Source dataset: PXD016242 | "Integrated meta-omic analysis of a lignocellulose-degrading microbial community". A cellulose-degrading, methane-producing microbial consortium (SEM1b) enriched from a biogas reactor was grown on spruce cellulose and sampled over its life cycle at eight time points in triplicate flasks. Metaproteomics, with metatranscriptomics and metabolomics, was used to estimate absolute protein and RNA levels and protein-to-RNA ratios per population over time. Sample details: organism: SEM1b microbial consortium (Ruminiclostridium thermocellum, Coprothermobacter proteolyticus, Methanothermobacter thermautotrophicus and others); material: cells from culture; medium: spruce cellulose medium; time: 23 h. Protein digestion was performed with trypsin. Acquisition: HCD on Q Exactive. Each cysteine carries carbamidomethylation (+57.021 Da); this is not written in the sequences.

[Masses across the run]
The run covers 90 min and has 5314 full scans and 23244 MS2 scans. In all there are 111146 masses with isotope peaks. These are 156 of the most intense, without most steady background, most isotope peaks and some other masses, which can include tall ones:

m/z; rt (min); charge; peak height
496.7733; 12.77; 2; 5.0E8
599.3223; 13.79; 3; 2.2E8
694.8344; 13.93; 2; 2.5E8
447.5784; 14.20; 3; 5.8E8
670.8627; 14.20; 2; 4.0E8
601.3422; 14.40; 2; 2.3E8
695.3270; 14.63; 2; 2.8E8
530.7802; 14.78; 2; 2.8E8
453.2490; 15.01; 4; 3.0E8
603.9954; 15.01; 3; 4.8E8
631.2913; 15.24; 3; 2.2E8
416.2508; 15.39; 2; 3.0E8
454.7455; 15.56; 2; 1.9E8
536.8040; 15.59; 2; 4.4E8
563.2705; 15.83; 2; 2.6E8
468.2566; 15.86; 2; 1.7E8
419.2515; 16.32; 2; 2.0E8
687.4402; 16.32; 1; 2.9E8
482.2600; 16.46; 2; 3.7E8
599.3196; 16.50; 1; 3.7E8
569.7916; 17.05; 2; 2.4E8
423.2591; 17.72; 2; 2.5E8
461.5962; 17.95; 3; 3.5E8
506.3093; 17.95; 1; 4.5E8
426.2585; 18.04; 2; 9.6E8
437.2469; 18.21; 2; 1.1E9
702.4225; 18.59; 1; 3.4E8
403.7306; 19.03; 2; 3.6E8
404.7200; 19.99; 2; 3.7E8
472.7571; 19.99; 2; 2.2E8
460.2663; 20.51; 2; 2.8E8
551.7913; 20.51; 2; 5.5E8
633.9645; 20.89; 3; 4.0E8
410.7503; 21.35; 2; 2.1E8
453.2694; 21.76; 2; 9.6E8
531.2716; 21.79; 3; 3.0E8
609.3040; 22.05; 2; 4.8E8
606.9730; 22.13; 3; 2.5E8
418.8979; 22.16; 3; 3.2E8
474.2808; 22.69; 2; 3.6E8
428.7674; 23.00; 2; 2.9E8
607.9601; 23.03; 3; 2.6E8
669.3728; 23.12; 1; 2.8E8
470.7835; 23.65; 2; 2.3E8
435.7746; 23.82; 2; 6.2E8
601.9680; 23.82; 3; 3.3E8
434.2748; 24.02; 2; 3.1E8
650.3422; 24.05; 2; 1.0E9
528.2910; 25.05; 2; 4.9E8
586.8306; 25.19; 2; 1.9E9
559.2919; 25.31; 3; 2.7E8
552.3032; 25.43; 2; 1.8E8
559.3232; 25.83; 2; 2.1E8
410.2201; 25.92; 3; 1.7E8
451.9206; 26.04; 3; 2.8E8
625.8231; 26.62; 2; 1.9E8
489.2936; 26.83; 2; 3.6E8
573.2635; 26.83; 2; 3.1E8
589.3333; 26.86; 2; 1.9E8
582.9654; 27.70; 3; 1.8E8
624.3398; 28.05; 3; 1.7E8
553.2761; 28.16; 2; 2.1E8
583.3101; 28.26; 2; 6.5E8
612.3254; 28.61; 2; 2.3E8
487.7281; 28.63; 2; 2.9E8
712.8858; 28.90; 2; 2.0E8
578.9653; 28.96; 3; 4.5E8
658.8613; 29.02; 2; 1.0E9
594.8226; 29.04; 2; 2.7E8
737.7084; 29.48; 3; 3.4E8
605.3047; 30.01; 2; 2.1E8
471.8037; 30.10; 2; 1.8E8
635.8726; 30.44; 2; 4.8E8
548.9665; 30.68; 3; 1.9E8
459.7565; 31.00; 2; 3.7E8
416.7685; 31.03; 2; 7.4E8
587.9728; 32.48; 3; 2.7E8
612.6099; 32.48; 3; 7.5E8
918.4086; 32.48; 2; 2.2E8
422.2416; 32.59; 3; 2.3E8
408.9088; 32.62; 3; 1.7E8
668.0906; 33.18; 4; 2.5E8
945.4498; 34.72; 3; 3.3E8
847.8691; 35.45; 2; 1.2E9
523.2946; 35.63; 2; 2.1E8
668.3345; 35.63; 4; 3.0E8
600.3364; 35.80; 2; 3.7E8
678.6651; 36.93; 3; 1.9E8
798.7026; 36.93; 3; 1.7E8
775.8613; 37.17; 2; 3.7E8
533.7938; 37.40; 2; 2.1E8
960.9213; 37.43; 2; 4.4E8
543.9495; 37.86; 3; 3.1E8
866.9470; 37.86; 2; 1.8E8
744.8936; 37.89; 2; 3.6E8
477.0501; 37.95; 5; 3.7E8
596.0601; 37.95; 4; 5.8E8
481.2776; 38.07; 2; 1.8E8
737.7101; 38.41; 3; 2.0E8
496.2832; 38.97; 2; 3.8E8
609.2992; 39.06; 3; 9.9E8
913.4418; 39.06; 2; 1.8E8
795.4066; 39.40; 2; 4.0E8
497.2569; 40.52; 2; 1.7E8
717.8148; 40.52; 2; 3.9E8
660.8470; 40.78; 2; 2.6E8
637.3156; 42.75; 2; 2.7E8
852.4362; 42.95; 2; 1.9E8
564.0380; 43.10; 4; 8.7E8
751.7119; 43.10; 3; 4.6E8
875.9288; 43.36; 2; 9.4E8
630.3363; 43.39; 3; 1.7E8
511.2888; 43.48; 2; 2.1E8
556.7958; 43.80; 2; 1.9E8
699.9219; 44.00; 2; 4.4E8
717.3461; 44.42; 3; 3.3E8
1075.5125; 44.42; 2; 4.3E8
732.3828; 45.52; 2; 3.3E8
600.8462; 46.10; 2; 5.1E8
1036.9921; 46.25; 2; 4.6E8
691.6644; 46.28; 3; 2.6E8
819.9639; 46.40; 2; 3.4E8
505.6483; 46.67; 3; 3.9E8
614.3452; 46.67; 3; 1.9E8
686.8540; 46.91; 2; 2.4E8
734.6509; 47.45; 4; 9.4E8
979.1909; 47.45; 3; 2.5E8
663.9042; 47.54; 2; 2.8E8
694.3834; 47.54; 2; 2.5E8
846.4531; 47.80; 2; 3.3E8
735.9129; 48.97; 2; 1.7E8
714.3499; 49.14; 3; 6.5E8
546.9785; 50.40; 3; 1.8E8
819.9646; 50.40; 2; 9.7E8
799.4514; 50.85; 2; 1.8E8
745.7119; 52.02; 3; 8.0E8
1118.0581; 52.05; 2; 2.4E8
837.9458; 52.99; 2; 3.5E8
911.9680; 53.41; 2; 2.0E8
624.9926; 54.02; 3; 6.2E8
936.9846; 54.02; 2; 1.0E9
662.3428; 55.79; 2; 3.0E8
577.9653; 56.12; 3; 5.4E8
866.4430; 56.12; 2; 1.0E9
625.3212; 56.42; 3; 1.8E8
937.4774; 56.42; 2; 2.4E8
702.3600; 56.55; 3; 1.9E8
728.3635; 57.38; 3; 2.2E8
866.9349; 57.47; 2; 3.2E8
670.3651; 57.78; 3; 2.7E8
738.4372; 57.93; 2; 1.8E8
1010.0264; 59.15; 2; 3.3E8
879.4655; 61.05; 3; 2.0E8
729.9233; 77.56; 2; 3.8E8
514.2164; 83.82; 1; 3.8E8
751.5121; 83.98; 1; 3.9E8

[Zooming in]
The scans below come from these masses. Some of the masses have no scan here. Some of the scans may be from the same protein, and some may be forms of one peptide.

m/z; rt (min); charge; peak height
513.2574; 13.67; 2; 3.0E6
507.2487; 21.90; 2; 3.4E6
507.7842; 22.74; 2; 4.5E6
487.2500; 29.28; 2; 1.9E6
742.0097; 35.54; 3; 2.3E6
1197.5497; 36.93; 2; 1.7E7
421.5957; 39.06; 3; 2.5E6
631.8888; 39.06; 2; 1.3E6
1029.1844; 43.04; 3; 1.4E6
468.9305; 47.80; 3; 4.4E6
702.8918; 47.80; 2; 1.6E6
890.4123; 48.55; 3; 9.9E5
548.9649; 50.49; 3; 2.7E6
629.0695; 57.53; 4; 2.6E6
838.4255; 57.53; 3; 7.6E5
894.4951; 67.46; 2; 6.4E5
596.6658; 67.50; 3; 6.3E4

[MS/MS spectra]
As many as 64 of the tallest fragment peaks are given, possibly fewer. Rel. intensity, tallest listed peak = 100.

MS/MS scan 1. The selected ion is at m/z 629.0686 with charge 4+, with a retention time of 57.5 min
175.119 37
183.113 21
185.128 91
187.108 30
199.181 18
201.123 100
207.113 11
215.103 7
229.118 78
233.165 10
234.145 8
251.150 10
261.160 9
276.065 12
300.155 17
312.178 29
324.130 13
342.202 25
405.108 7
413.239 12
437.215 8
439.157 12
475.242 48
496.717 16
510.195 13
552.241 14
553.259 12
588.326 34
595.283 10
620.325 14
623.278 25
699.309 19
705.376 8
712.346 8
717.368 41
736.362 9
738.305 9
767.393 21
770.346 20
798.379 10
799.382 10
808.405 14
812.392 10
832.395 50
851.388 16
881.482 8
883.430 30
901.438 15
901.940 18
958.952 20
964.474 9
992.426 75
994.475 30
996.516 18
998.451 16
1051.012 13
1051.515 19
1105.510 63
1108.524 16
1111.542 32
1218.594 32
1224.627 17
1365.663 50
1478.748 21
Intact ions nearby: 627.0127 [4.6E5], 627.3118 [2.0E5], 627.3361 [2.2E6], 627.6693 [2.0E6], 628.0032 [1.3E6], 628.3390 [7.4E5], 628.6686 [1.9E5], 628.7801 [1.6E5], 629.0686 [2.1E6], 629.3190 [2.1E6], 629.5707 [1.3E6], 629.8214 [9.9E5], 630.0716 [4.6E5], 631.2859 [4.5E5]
Matches:
1. AILDLADGEHLFILCDELYHR [99%]
What each peak is: 175.119 y1; 185.128 b2; 201.123 int. LD-28; 229.118 int. LD; 233.165 int. LF-28; 251.150 int. HL; 261.160 int. LF; 276.065 int. CD; 300.155 int. DLA; 312.178 y2; 324.130 int. GEH; 342.202 int. ILD; 405.108 int. CDE; 413.239 b4; 437.215 int. GEHL; 439.157 int. DGEH; 475.242 y3; 496.717 y7^2+; 553.259 y8^2+; 588.326 y4; 717.368 y5; 808.405 y12^2+; 832.395 y6; 901.438 y14^2+; 901.940 y14^2+ M+1; 958.952 y15^2+; 992.426 y7; 994.475 y16^2+; 1051.012 y17^2+; 1051.515 y17^2+ M+1; 1105.510 y8; 1108.524 y18^2+; 1218.594 y9; 1365.663 y10; 1478.748 y11

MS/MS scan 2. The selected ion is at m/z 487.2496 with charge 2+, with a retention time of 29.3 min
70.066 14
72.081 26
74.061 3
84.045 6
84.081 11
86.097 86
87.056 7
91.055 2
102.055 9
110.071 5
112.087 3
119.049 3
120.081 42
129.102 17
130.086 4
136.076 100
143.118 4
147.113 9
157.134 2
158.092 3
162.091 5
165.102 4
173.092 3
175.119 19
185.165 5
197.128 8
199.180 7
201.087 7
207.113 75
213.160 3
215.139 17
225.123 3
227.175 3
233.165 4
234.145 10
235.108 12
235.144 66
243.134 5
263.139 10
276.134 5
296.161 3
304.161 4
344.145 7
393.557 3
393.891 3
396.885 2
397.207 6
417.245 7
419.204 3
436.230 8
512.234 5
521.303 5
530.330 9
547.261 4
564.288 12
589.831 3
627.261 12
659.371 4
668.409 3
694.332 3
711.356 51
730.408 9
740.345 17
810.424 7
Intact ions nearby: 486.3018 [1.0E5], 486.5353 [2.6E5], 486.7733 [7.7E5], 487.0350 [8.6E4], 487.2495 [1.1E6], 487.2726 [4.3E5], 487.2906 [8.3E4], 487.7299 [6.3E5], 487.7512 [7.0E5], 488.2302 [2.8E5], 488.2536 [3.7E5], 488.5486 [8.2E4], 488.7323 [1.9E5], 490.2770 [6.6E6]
Matches:
1. YVFQNFR [99%]
What each peak is: 72.081 imm. V; 84.045 imm. Q-17; 87.056 imm. N; 112.087 imm. R-17; 120.081 imm. F; 136.076 imm. Y; 158.092 y1-17; 175.119 y1; 235.144 a2; 263.139 b2; 276.134 int. FQ; 397.207 y6-17^2+; 419.204 y3-17; 436.230 y3; 547.261 y4-17; 564.288 y4; 694.332 y5-17; 711.356 y5; 810.424 y6
Probable second peptide in the scan: ELAEIIER/2 at m/z 486.77, with 243.134 b2; 304.161 y2; 417.245 y3; 530.330 y4; 659.371 y5; 730.408 y6

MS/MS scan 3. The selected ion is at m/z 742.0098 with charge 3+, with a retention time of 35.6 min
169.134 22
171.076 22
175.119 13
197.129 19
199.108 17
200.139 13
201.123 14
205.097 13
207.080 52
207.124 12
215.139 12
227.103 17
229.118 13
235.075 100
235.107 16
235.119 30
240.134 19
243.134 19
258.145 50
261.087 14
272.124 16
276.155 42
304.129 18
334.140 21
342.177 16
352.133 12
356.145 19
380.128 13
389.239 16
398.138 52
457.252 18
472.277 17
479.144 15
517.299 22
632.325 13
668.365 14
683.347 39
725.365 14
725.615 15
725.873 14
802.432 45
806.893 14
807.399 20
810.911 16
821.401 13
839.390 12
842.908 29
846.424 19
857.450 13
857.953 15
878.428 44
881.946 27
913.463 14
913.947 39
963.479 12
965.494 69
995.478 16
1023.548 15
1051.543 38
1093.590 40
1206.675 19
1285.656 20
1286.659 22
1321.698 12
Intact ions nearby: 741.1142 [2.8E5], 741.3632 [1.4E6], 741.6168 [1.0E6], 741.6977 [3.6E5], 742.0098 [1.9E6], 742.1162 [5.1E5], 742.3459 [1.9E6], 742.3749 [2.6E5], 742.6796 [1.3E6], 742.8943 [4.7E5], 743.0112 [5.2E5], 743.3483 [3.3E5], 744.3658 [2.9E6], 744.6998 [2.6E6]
Matches:
1. M[+15.9949]SYAASM[+15.9949]EDIKYGLDQLEK [99%]
What each peak is: 171.076 b2-64; 201.123 int. DI-28; 207.080 a2; 215.139 int. LE-28; 229.118 int. DI; 235.075 b2; 235.107 int. YA; 243.134 int. LE; 258.145 y2-18; 276.155 y2; 334.140 b3-64; 380.128 b3-18; 389.239 y3; 398.138 b3; 479.144 int. SM[+15.9949]ED; 517.299 y4; 632.325 y5; 725.873 y12^2+; 802.432 y7; 810.911 y14-64^2+; 842.908 y14^2+; 846.424 y15-64^2+; 878.428 y15^2+; 881.946 y16-64^2+; 913.947 y16^2+; 963.479 y17-64^2+; 965.494 y8; 995.478 y17^2+; 1093.590 y9; 1206.675 y10; 1321.698 y11

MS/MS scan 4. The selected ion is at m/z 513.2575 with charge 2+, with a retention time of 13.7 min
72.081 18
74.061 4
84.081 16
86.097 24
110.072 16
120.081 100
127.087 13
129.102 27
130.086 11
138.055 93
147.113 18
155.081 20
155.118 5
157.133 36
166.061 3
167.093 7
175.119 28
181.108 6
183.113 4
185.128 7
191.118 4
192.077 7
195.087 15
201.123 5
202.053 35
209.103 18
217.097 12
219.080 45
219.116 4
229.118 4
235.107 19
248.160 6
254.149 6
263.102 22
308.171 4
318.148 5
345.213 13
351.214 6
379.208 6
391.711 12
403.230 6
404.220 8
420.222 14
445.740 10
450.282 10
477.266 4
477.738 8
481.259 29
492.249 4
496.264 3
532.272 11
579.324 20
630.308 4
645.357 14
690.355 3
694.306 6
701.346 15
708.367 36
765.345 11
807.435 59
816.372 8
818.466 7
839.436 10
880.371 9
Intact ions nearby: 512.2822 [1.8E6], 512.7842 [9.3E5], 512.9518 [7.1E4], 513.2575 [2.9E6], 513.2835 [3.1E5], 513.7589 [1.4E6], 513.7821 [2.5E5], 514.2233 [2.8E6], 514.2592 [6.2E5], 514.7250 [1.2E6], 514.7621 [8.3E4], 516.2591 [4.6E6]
Matches:
1. AM[+15.9949]VEEFKR [99%]
What each peak is: 72.081 imm. V; 84.081 imm. K-17; 120.081 imm. F; 155.081 b2-64; 175.119 y1; 219.080 b2; 254.149 b3-64; 318.148 b3; 404.220 y6^2+; 445.740 y7-64^2+; 450.282 y3; 477.738 y7^2+; 481.259 parent-64^2+; 579.324 y4; 690.355 y5-18; 708.367 y5; 807.435 y6

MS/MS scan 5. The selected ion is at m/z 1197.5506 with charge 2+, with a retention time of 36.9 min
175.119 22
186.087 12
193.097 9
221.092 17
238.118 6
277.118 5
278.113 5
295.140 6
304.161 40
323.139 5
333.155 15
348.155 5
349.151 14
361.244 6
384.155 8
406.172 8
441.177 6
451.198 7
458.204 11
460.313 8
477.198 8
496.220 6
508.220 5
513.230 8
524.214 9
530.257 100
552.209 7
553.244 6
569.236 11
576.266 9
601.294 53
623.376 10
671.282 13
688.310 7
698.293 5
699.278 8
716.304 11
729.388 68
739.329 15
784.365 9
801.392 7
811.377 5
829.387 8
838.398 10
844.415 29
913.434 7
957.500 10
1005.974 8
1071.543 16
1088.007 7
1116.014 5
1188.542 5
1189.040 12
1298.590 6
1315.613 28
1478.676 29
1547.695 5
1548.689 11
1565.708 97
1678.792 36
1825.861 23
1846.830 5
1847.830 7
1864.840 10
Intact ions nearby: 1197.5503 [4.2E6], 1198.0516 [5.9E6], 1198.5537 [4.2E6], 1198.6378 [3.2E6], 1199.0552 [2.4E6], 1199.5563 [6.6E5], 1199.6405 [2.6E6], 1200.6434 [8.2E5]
Matches: not identified

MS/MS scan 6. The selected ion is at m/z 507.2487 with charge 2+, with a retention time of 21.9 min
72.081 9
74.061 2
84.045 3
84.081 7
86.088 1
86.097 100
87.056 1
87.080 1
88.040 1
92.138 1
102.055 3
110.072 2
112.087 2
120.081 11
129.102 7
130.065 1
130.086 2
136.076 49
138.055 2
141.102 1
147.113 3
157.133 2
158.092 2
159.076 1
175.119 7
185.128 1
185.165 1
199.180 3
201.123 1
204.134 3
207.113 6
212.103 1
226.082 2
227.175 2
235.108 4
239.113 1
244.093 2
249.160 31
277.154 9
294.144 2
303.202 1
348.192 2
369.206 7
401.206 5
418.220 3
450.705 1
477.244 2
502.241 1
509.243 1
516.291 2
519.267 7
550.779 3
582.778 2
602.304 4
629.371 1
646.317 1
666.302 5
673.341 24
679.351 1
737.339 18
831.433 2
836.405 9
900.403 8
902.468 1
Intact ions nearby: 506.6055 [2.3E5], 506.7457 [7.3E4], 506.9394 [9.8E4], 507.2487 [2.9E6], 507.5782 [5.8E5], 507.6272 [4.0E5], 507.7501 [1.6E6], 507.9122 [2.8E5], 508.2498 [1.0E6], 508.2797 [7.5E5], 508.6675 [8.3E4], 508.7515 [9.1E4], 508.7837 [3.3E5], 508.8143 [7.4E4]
Matches:
1. IYAM[+15.9949]TGWR [99%]
What each peak is: 74.061 imm. T; 86.097 imm. L/I; 112.087 imm. R-17; 136.076 imm. Y; 158.092 y1-17; 159.076 int. TG; 175.119 y1; 207.113 int. YA-28; 235.108 int. YA; 249.160 a2; 277.154 b2; 348.192 b3; 418.220 y3; 450.705 y7^2+; 502.241 y4-17; 519.267 y4; 602.304 y5-64; 666.302 y5; 673.341 y6-64; 737.339 y6; 836.405 y7-64; 900.403 y7

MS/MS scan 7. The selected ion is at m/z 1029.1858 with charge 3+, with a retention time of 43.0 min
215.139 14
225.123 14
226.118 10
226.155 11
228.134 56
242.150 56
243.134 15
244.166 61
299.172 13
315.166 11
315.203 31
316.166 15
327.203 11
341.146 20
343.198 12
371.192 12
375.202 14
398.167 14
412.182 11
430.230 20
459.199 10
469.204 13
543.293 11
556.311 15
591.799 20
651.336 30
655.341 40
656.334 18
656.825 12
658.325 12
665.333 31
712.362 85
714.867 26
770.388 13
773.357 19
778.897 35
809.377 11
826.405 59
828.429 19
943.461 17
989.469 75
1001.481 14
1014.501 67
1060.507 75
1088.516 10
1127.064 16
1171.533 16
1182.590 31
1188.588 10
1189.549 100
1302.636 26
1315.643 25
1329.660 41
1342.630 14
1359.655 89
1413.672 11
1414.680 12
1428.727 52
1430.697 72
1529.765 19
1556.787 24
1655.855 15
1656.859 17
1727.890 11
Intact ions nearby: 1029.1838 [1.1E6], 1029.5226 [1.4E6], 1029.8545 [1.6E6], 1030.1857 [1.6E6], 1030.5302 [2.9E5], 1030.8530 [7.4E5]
Matches:
1. LQTNVYSHAPAFVQVAGIEAYNGPQDAPK [99%]
What each peak is: 215.139 int. IE-28; 225.123 b2-17; 226.118 int. PQ; 226.155 y2-18; 228.134 int. VQ; 242.150 b2; 243.134 int. IE; 244.166 y2; 299.172 int. QVA; 315.166 int. TNV; 315.203 y3; 316.166 int. PAF; 327.203 int. VQV; 341.146 int. PQD; 343.198 b3; 371.192 int. AGIE; 375.202 int. FVQ; 398.167 int. GPQD; 412.182 int. PQDA; 430.230 y4; 459.199 int. YSHA; 543.293 int. PAFVQ; 556.311 b5; 591.799 b11^2+; 655.341 y6; 656.334 b12-18^2+; 656.825 b12-17^2+; 665.333 b12^2+; 712.362 y7; 714.867 b13^2+; 770.388 b14-17^2+; 778.897 b14^2+; 809.377 y8-17; 826.405 y8; 828.429 b15^2+; 943.461 b8; 989.469 y9; 1014.501 b9; 1060.507 y10; 1171.533 y11-18; 1182.590 b11; 1189.549 y11; 1302.636 y12; 1329.660 b12; 1342.630 y13-17; 1359.655 y13; 1413.672 y14-17; 1414.680 y14-17 M+1; 1428.727 b13; 1430.697 y14; 1529.765 y15; 1556.787 b14; 1655.855 b15; 1656.859 b15 M+1

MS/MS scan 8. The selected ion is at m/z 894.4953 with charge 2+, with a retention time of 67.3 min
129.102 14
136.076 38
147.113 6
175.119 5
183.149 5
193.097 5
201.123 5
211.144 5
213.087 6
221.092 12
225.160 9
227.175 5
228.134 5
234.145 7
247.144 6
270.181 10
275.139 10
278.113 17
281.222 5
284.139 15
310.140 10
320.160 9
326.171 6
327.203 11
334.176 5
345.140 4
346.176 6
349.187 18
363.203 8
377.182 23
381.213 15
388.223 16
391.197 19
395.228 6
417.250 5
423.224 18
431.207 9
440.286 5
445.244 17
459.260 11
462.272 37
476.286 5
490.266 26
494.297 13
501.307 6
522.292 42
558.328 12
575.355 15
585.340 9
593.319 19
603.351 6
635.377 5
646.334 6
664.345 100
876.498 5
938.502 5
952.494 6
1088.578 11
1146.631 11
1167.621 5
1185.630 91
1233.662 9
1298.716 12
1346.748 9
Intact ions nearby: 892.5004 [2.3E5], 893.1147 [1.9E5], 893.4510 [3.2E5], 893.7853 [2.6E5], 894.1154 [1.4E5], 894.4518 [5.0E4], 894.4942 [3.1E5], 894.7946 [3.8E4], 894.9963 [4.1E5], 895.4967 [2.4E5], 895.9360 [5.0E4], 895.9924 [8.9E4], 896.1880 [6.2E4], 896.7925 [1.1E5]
Matches:
1. LGYGVLPPDLVPWFSK [99%]
What each peak is: 129.102 y1-18; 136.076 imm. Y; 147.113 y1; 183.149 int. LP-28; 193.097 int. GY-28; 211.144 int. LP; 213.087 int. PD; 221.092 int. GY; 234.145 y2; 270.181 int. GVL; 278.113 int. GYG; 284.139 int. PW; 310.140 int. PPD; 320.160 int. YGV; 326.171 int. PDL; 334.176 b3; 363.203 y3-18; 377.182 int. GYGV; 381.213 y3; 391.197 b4; 423.224 int. LPPD; 431.207 int. PWF; 462.272 a5; 490.266 b5; 522.292 int. PPDLV; 575.355 a6; 585.340 b6-18; 593.319 y10^2+; 603.351 b6; 646.334 y5-18; 664.345 y5; 876.498 y7; 1088.578 y9; 1167.621 y10-18; 1185.630 y10; 1298.716 y11
Probable second peptide in the scan: SEGAVLSPFDSWLILR/2 at m/z 895.48, with 175.119 y1; 345.140 b4; 1146.631 y9; 1233.662 y10; 1346.748 y11

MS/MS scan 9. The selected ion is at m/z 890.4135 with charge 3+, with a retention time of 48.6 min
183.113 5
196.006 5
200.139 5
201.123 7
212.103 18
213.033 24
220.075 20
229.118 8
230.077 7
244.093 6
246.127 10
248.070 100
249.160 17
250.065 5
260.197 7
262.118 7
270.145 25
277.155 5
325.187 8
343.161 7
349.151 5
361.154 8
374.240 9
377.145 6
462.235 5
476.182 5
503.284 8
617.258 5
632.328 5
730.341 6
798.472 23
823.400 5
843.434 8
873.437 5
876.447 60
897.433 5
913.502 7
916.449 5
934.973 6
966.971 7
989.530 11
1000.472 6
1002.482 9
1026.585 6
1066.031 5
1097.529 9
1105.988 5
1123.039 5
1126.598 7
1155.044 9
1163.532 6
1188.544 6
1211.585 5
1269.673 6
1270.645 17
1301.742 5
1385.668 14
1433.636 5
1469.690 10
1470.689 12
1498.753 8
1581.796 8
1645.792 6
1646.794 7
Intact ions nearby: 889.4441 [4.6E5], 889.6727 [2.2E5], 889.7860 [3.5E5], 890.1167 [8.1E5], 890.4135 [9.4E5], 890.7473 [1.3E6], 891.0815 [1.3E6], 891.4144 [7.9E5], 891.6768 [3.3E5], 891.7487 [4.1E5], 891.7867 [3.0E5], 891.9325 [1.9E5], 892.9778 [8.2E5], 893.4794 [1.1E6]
Matches:
1. SCIDGGFTSVM[+15.9949]IDGSHLPFEENIK [99%]
What each peak is: 201.123 int. ID-28; 220.075 a2; 229.118 int. ID; 230.077 int. DGG; 244.093 int. EN; 248.070 b2; 260.197 y2; 262.118 int. GGF; 343.161 int. IDGG; 361.154 b3; 374.240 y3; 377.145 int. DGGF; 476.182 b4; 503.284 y4; 617.258 int. PFEEN; 632.328 y5; 730.341 int. PFEENI; 823.400 y14^2+; 876.447 y7; 916.449 y16^2+; 934.973 y17-64^2+; 966.971 y17^2+; 989.530 y8; 1097.529 y20^2+; 1123.039 y21-64^2+; 1126.598 y9; 1155.044 y21^2+; 1211.585 y22^2+; 1270.645 y11; 1385.668 y12; 1498.753 y13; 1581.796 y14-64; 1645.792 y14; 1646.794 y14 M+1

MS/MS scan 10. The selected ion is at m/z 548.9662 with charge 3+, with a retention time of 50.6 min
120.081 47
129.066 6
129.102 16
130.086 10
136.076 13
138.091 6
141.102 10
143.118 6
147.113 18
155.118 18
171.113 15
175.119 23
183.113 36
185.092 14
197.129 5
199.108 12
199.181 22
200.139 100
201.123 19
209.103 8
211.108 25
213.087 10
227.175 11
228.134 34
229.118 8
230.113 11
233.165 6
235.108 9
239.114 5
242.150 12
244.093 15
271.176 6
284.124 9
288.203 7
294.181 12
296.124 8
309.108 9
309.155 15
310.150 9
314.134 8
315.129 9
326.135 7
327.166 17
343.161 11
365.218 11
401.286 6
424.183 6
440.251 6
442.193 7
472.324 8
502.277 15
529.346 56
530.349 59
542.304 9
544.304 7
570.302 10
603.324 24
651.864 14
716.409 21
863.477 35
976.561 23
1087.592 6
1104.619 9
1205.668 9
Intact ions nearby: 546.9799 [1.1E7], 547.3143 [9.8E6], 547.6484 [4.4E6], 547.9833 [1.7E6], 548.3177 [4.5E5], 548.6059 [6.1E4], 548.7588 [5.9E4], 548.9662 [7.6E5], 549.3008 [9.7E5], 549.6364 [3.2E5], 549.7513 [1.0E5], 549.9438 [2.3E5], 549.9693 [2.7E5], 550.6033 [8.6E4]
Matches:
1. NLDPTQLFLTHAFK [99%]
What each peak is: 120.081 imm. F; 129.102 y1-18; 130.086 y1-17; 147.113 y1; 171.113 int. PT-28; 183.113 y3^2+; 185.092 int. DP-28; 199.108 int. PT; 200.139 a2; 201.123 int. LD-28; 209.103 int. HA; 211.108 b2-17; 213.087 int. DP; 228.134 b2; 229.118 int. LD; 230.113 int. TQ; 239.114 int. TH; 242.150 int. QL; 294.181 y2; 296.124 int. DPT-18; 309.155 int. PTQ-18; 310.150 int. THA; 314.134 int. DPT; 326.135 b3-17; 327.166 int. PTQ; 343.161 b3; 365.218 y3; 440.251 int. PTQL; 442.193 int. DPTQ; 502.277 y4; 544.304 y9-17^2+; 603.324 y5; 651.864 y11^2+; 716.409 y6; 863.477 y7; 976.561 y8; 1087.592 y9-17; 1104.619 y9; 1205.668 y10

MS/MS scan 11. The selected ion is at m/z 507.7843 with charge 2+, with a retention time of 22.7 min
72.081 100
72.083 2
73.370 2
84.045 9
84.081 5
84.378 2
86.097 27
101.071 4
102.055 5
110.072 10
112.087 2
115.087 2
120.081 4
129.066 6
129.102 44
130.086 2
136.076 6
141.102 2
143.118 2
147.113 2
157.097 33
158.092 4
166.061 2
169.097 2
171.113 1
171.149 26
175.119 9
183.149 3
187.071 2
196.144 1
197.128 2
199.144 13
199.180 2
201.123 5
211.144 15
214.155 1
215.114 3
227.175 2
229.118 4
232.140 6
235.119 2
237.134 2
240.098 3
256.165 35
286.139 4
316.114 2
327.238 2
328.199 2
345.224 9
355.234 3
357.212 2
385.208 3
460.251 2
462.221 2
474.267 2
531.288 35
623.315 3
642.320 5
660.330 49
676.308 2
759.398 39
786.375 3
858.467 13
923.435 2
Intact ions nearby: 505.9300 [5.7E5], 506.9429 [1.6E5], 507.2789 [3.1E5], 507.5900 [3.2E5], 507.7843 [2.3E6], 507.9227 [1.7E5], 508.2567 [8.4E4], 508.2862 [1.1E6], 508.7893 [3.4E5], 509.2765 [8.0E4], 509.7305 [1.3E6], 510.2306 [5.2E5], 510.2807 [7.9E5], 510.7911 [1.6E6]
Matches:
1. GVVVEGELGR [99%]
What each peak is: 72.081 imm. V; 84.045 imm. E-18; 86.097 imm. L/I; 102.055 imm. E; 112.087 imm. R-17; 129.102 a2; 143.118 int. LG-28; 157.097 b2; 158.092 y1-17; 171.113 int. LG; 171.149 int. VV-28; 175.119 y1; 187.071 int. EG; 199.144 int. VV; 201.123 int. VE-28; 215.114 y2-17; 229.118 int. VE; 232.140 y2; 256.165 b3; 286.139 int. VEG; 316.114 int. EGE; 327.238 a4; 328.199 y3-17; 345.224 y3; 355.234 b4; 385.208 int. VVEG; 474.267 y4; 531.288 y5; 642.320 y6-18; 660.330 y6; 759.398 y7; 858.467 y8

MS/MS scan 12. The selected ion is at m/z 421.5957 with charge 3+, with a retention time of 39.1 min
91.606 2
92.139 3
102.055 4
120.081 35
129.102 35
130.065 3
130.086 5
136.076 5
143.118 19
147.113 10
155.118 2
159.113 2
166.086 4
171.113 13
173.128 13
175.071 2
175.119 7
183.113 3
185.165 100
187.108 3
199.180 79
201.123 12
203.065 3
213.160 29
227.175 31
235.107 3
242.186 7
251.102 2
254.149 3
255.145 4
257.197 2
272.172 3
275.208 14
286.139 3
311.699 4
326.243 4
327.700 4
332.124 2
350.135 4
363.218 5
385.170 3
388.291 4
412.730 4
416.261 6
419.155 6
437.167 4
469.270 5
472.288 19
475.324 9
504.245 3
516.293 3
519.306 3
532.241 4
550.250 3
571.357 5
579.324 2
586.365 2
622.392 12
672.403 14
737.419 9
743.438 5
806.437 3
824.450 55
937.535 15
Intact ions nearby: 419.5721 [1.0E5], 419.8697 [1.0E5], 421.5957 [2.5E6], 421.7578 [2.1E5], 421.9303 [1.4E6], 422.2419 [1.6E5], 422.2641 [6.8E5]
Matches:
1. LLVISDFSLKK [99%]
What each peak is: 120.081 imm. F; 129.102 y1-18; 130.086 y1-17; 147.113 y1; 173.128 int. IS-28; 175.071 int. SD-28; 183.113 int. IS-18; 185.165 int. LV-28; 199.180 a2; 201.123 int. IS; 203.065 int. SD; 213.160 int. LV; 227.175 b2; 235.107 int. FS; 242.186 int. LK; 257.197 y2-18; 275.208 y2; 311.699 y5^2+; 326.243 b3; 332.124 int. SDF-18; 350.135 int. SDF; 388.291 y3; 412.730 y7^2+; 437.167 int. SDFS; 469.270 y8^2+; 475.324 y4; 622.392 y5; 737.419 y6; 806.437 y7-18; 824.450 y7; 937.535 y8

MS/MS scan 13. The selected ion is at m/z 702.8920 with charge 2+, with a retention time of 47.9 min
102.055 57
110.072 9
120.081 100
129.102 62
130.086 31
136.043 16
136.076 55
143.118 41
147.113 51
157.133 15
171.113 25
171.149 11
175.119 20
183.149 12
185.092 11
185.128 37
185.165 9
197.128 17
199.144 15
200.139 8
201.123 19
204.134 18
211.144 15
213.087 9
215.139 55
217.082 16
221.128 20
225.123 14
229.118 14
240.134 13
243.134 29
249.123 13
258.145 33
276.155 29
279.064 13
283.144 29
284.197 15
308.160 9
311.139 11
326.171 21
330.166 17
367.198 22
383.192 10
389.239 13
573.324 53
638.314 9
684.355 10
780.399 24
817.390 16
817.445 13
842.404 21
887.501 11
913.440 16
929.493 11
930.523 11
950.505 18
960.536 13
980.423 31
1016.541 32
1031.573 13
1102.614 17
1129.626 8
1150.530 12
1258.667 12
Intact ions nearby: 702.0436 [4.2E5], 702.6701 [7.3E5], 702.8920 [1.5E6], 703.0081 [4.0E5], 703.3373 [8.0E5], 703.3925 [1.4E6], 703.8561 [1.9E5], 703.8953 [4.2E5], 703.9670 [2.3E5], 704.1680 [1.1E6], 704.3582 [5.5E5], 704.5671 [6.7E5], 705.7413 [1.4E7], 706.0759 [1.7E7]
Matches:
1. LRFDILEEIEK [90%]
What each peak is: 102.055 imm. E; 120.081 imm. F; 129.102 y1-18; 130.086 y1-17; 147.113 y1; 258.145 y2-18; 276.155 y2; 389.239 y3; 887.501 b7; 1016.541 b8; 1129.626 b9; 1258.667 b10

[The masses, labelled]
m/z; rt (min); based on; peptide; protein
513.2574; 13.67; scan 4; AM[+15.9949]VEEFKR; Aminotransferase (B5Y9Q5)
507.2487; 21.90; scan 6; IYAM[+15.9949]TGWR; Aminotransferase (B5Y9Q5)
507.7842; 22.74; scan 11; GVVVEGELGR; Fructose-bisphosphate aldolase (A3DCA8)
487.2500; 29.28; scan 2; YVFQNFR; ATPase AAA-type core domain-containing protein (A3DHA8)
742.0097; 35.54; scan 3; M[+15.9949]SYAASM[+15.9949]EDIKYGLDQLEK; Aminotransferase (B5Y9Q5)
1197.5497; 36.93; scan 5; unknown; -
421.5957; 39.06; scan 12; LLVISDFSLKK; ATPase AAA-type core domain-containing protein (A3DHA8)
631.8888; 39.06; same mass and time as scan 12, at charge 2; LLVISDFSLKK; ATPase AAA-type core domain-containing protein (A3DHA8)
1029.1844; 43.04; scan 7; LQTNVYSHAPAFVQVAGIEAYNGPQDAPK; Aminotransferase (B5Y9Q5)
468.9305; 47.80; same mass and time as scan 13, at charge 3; LRFDILEEIEK; Fructose-bisphosphate aldolase (A3DCA8)
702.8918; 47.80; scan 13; LRFDILEEIEK; Fructose-bisphosphate aldolase (A3DCA8)
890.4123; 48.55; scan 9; SCIDGGFTSVM[+15.9949]IDGSHLPFEENIK; Fructose-bisphosphate aldolase (A3DCA8)
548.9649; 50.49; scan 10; NLDPTQLFLTHAFK; ATPase AAA-type core domain-containing protein (A3DHA8)
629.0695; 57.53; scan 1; AILDLADGEHLFILCDELYHR; Aminotransferase (B5Y9Q5)
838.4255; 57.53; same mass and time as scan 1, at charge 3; AILDLADGEHLFILCDELYHR; Aminotransferase (B5Y9Q5)
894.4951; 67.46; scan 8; LGYGVLPPDLVPWFSK; Aminotransferase (B5Y9Q5)
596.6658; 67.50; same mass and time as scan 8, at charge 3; LGYGVLPPDLVPWFSK; Aminotransferase (B5Y9Q5)

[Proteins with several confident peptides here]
- Scans 1, 3, 4, 6, 7 and 8: 6 peptides of Aminotransferase (COPRO5265_1194, B5Y9Q5, Coprothermobacter proteolyticus). These scans cover residues 188-208, 238-298 and 366-384 of its 391 residues.
- Scans 2, 10 and 12: 3 peptides of ATPase AAA-type core domain-containing protein (Cthe_2132, A3DHA8, Acetivibrio thermocellus). These scans cover residues 5-11, 182-195 and 214-224 of its 432 residues.
- Scans 9, 11 and 13: 3 peptides of Fructose-bisphosphate aldolase (Cthe_0349, A3DCA8, Acetivibrio thermocellus). These scans cover residues 92-115, 128-137 and 191-201 of its 309 residues.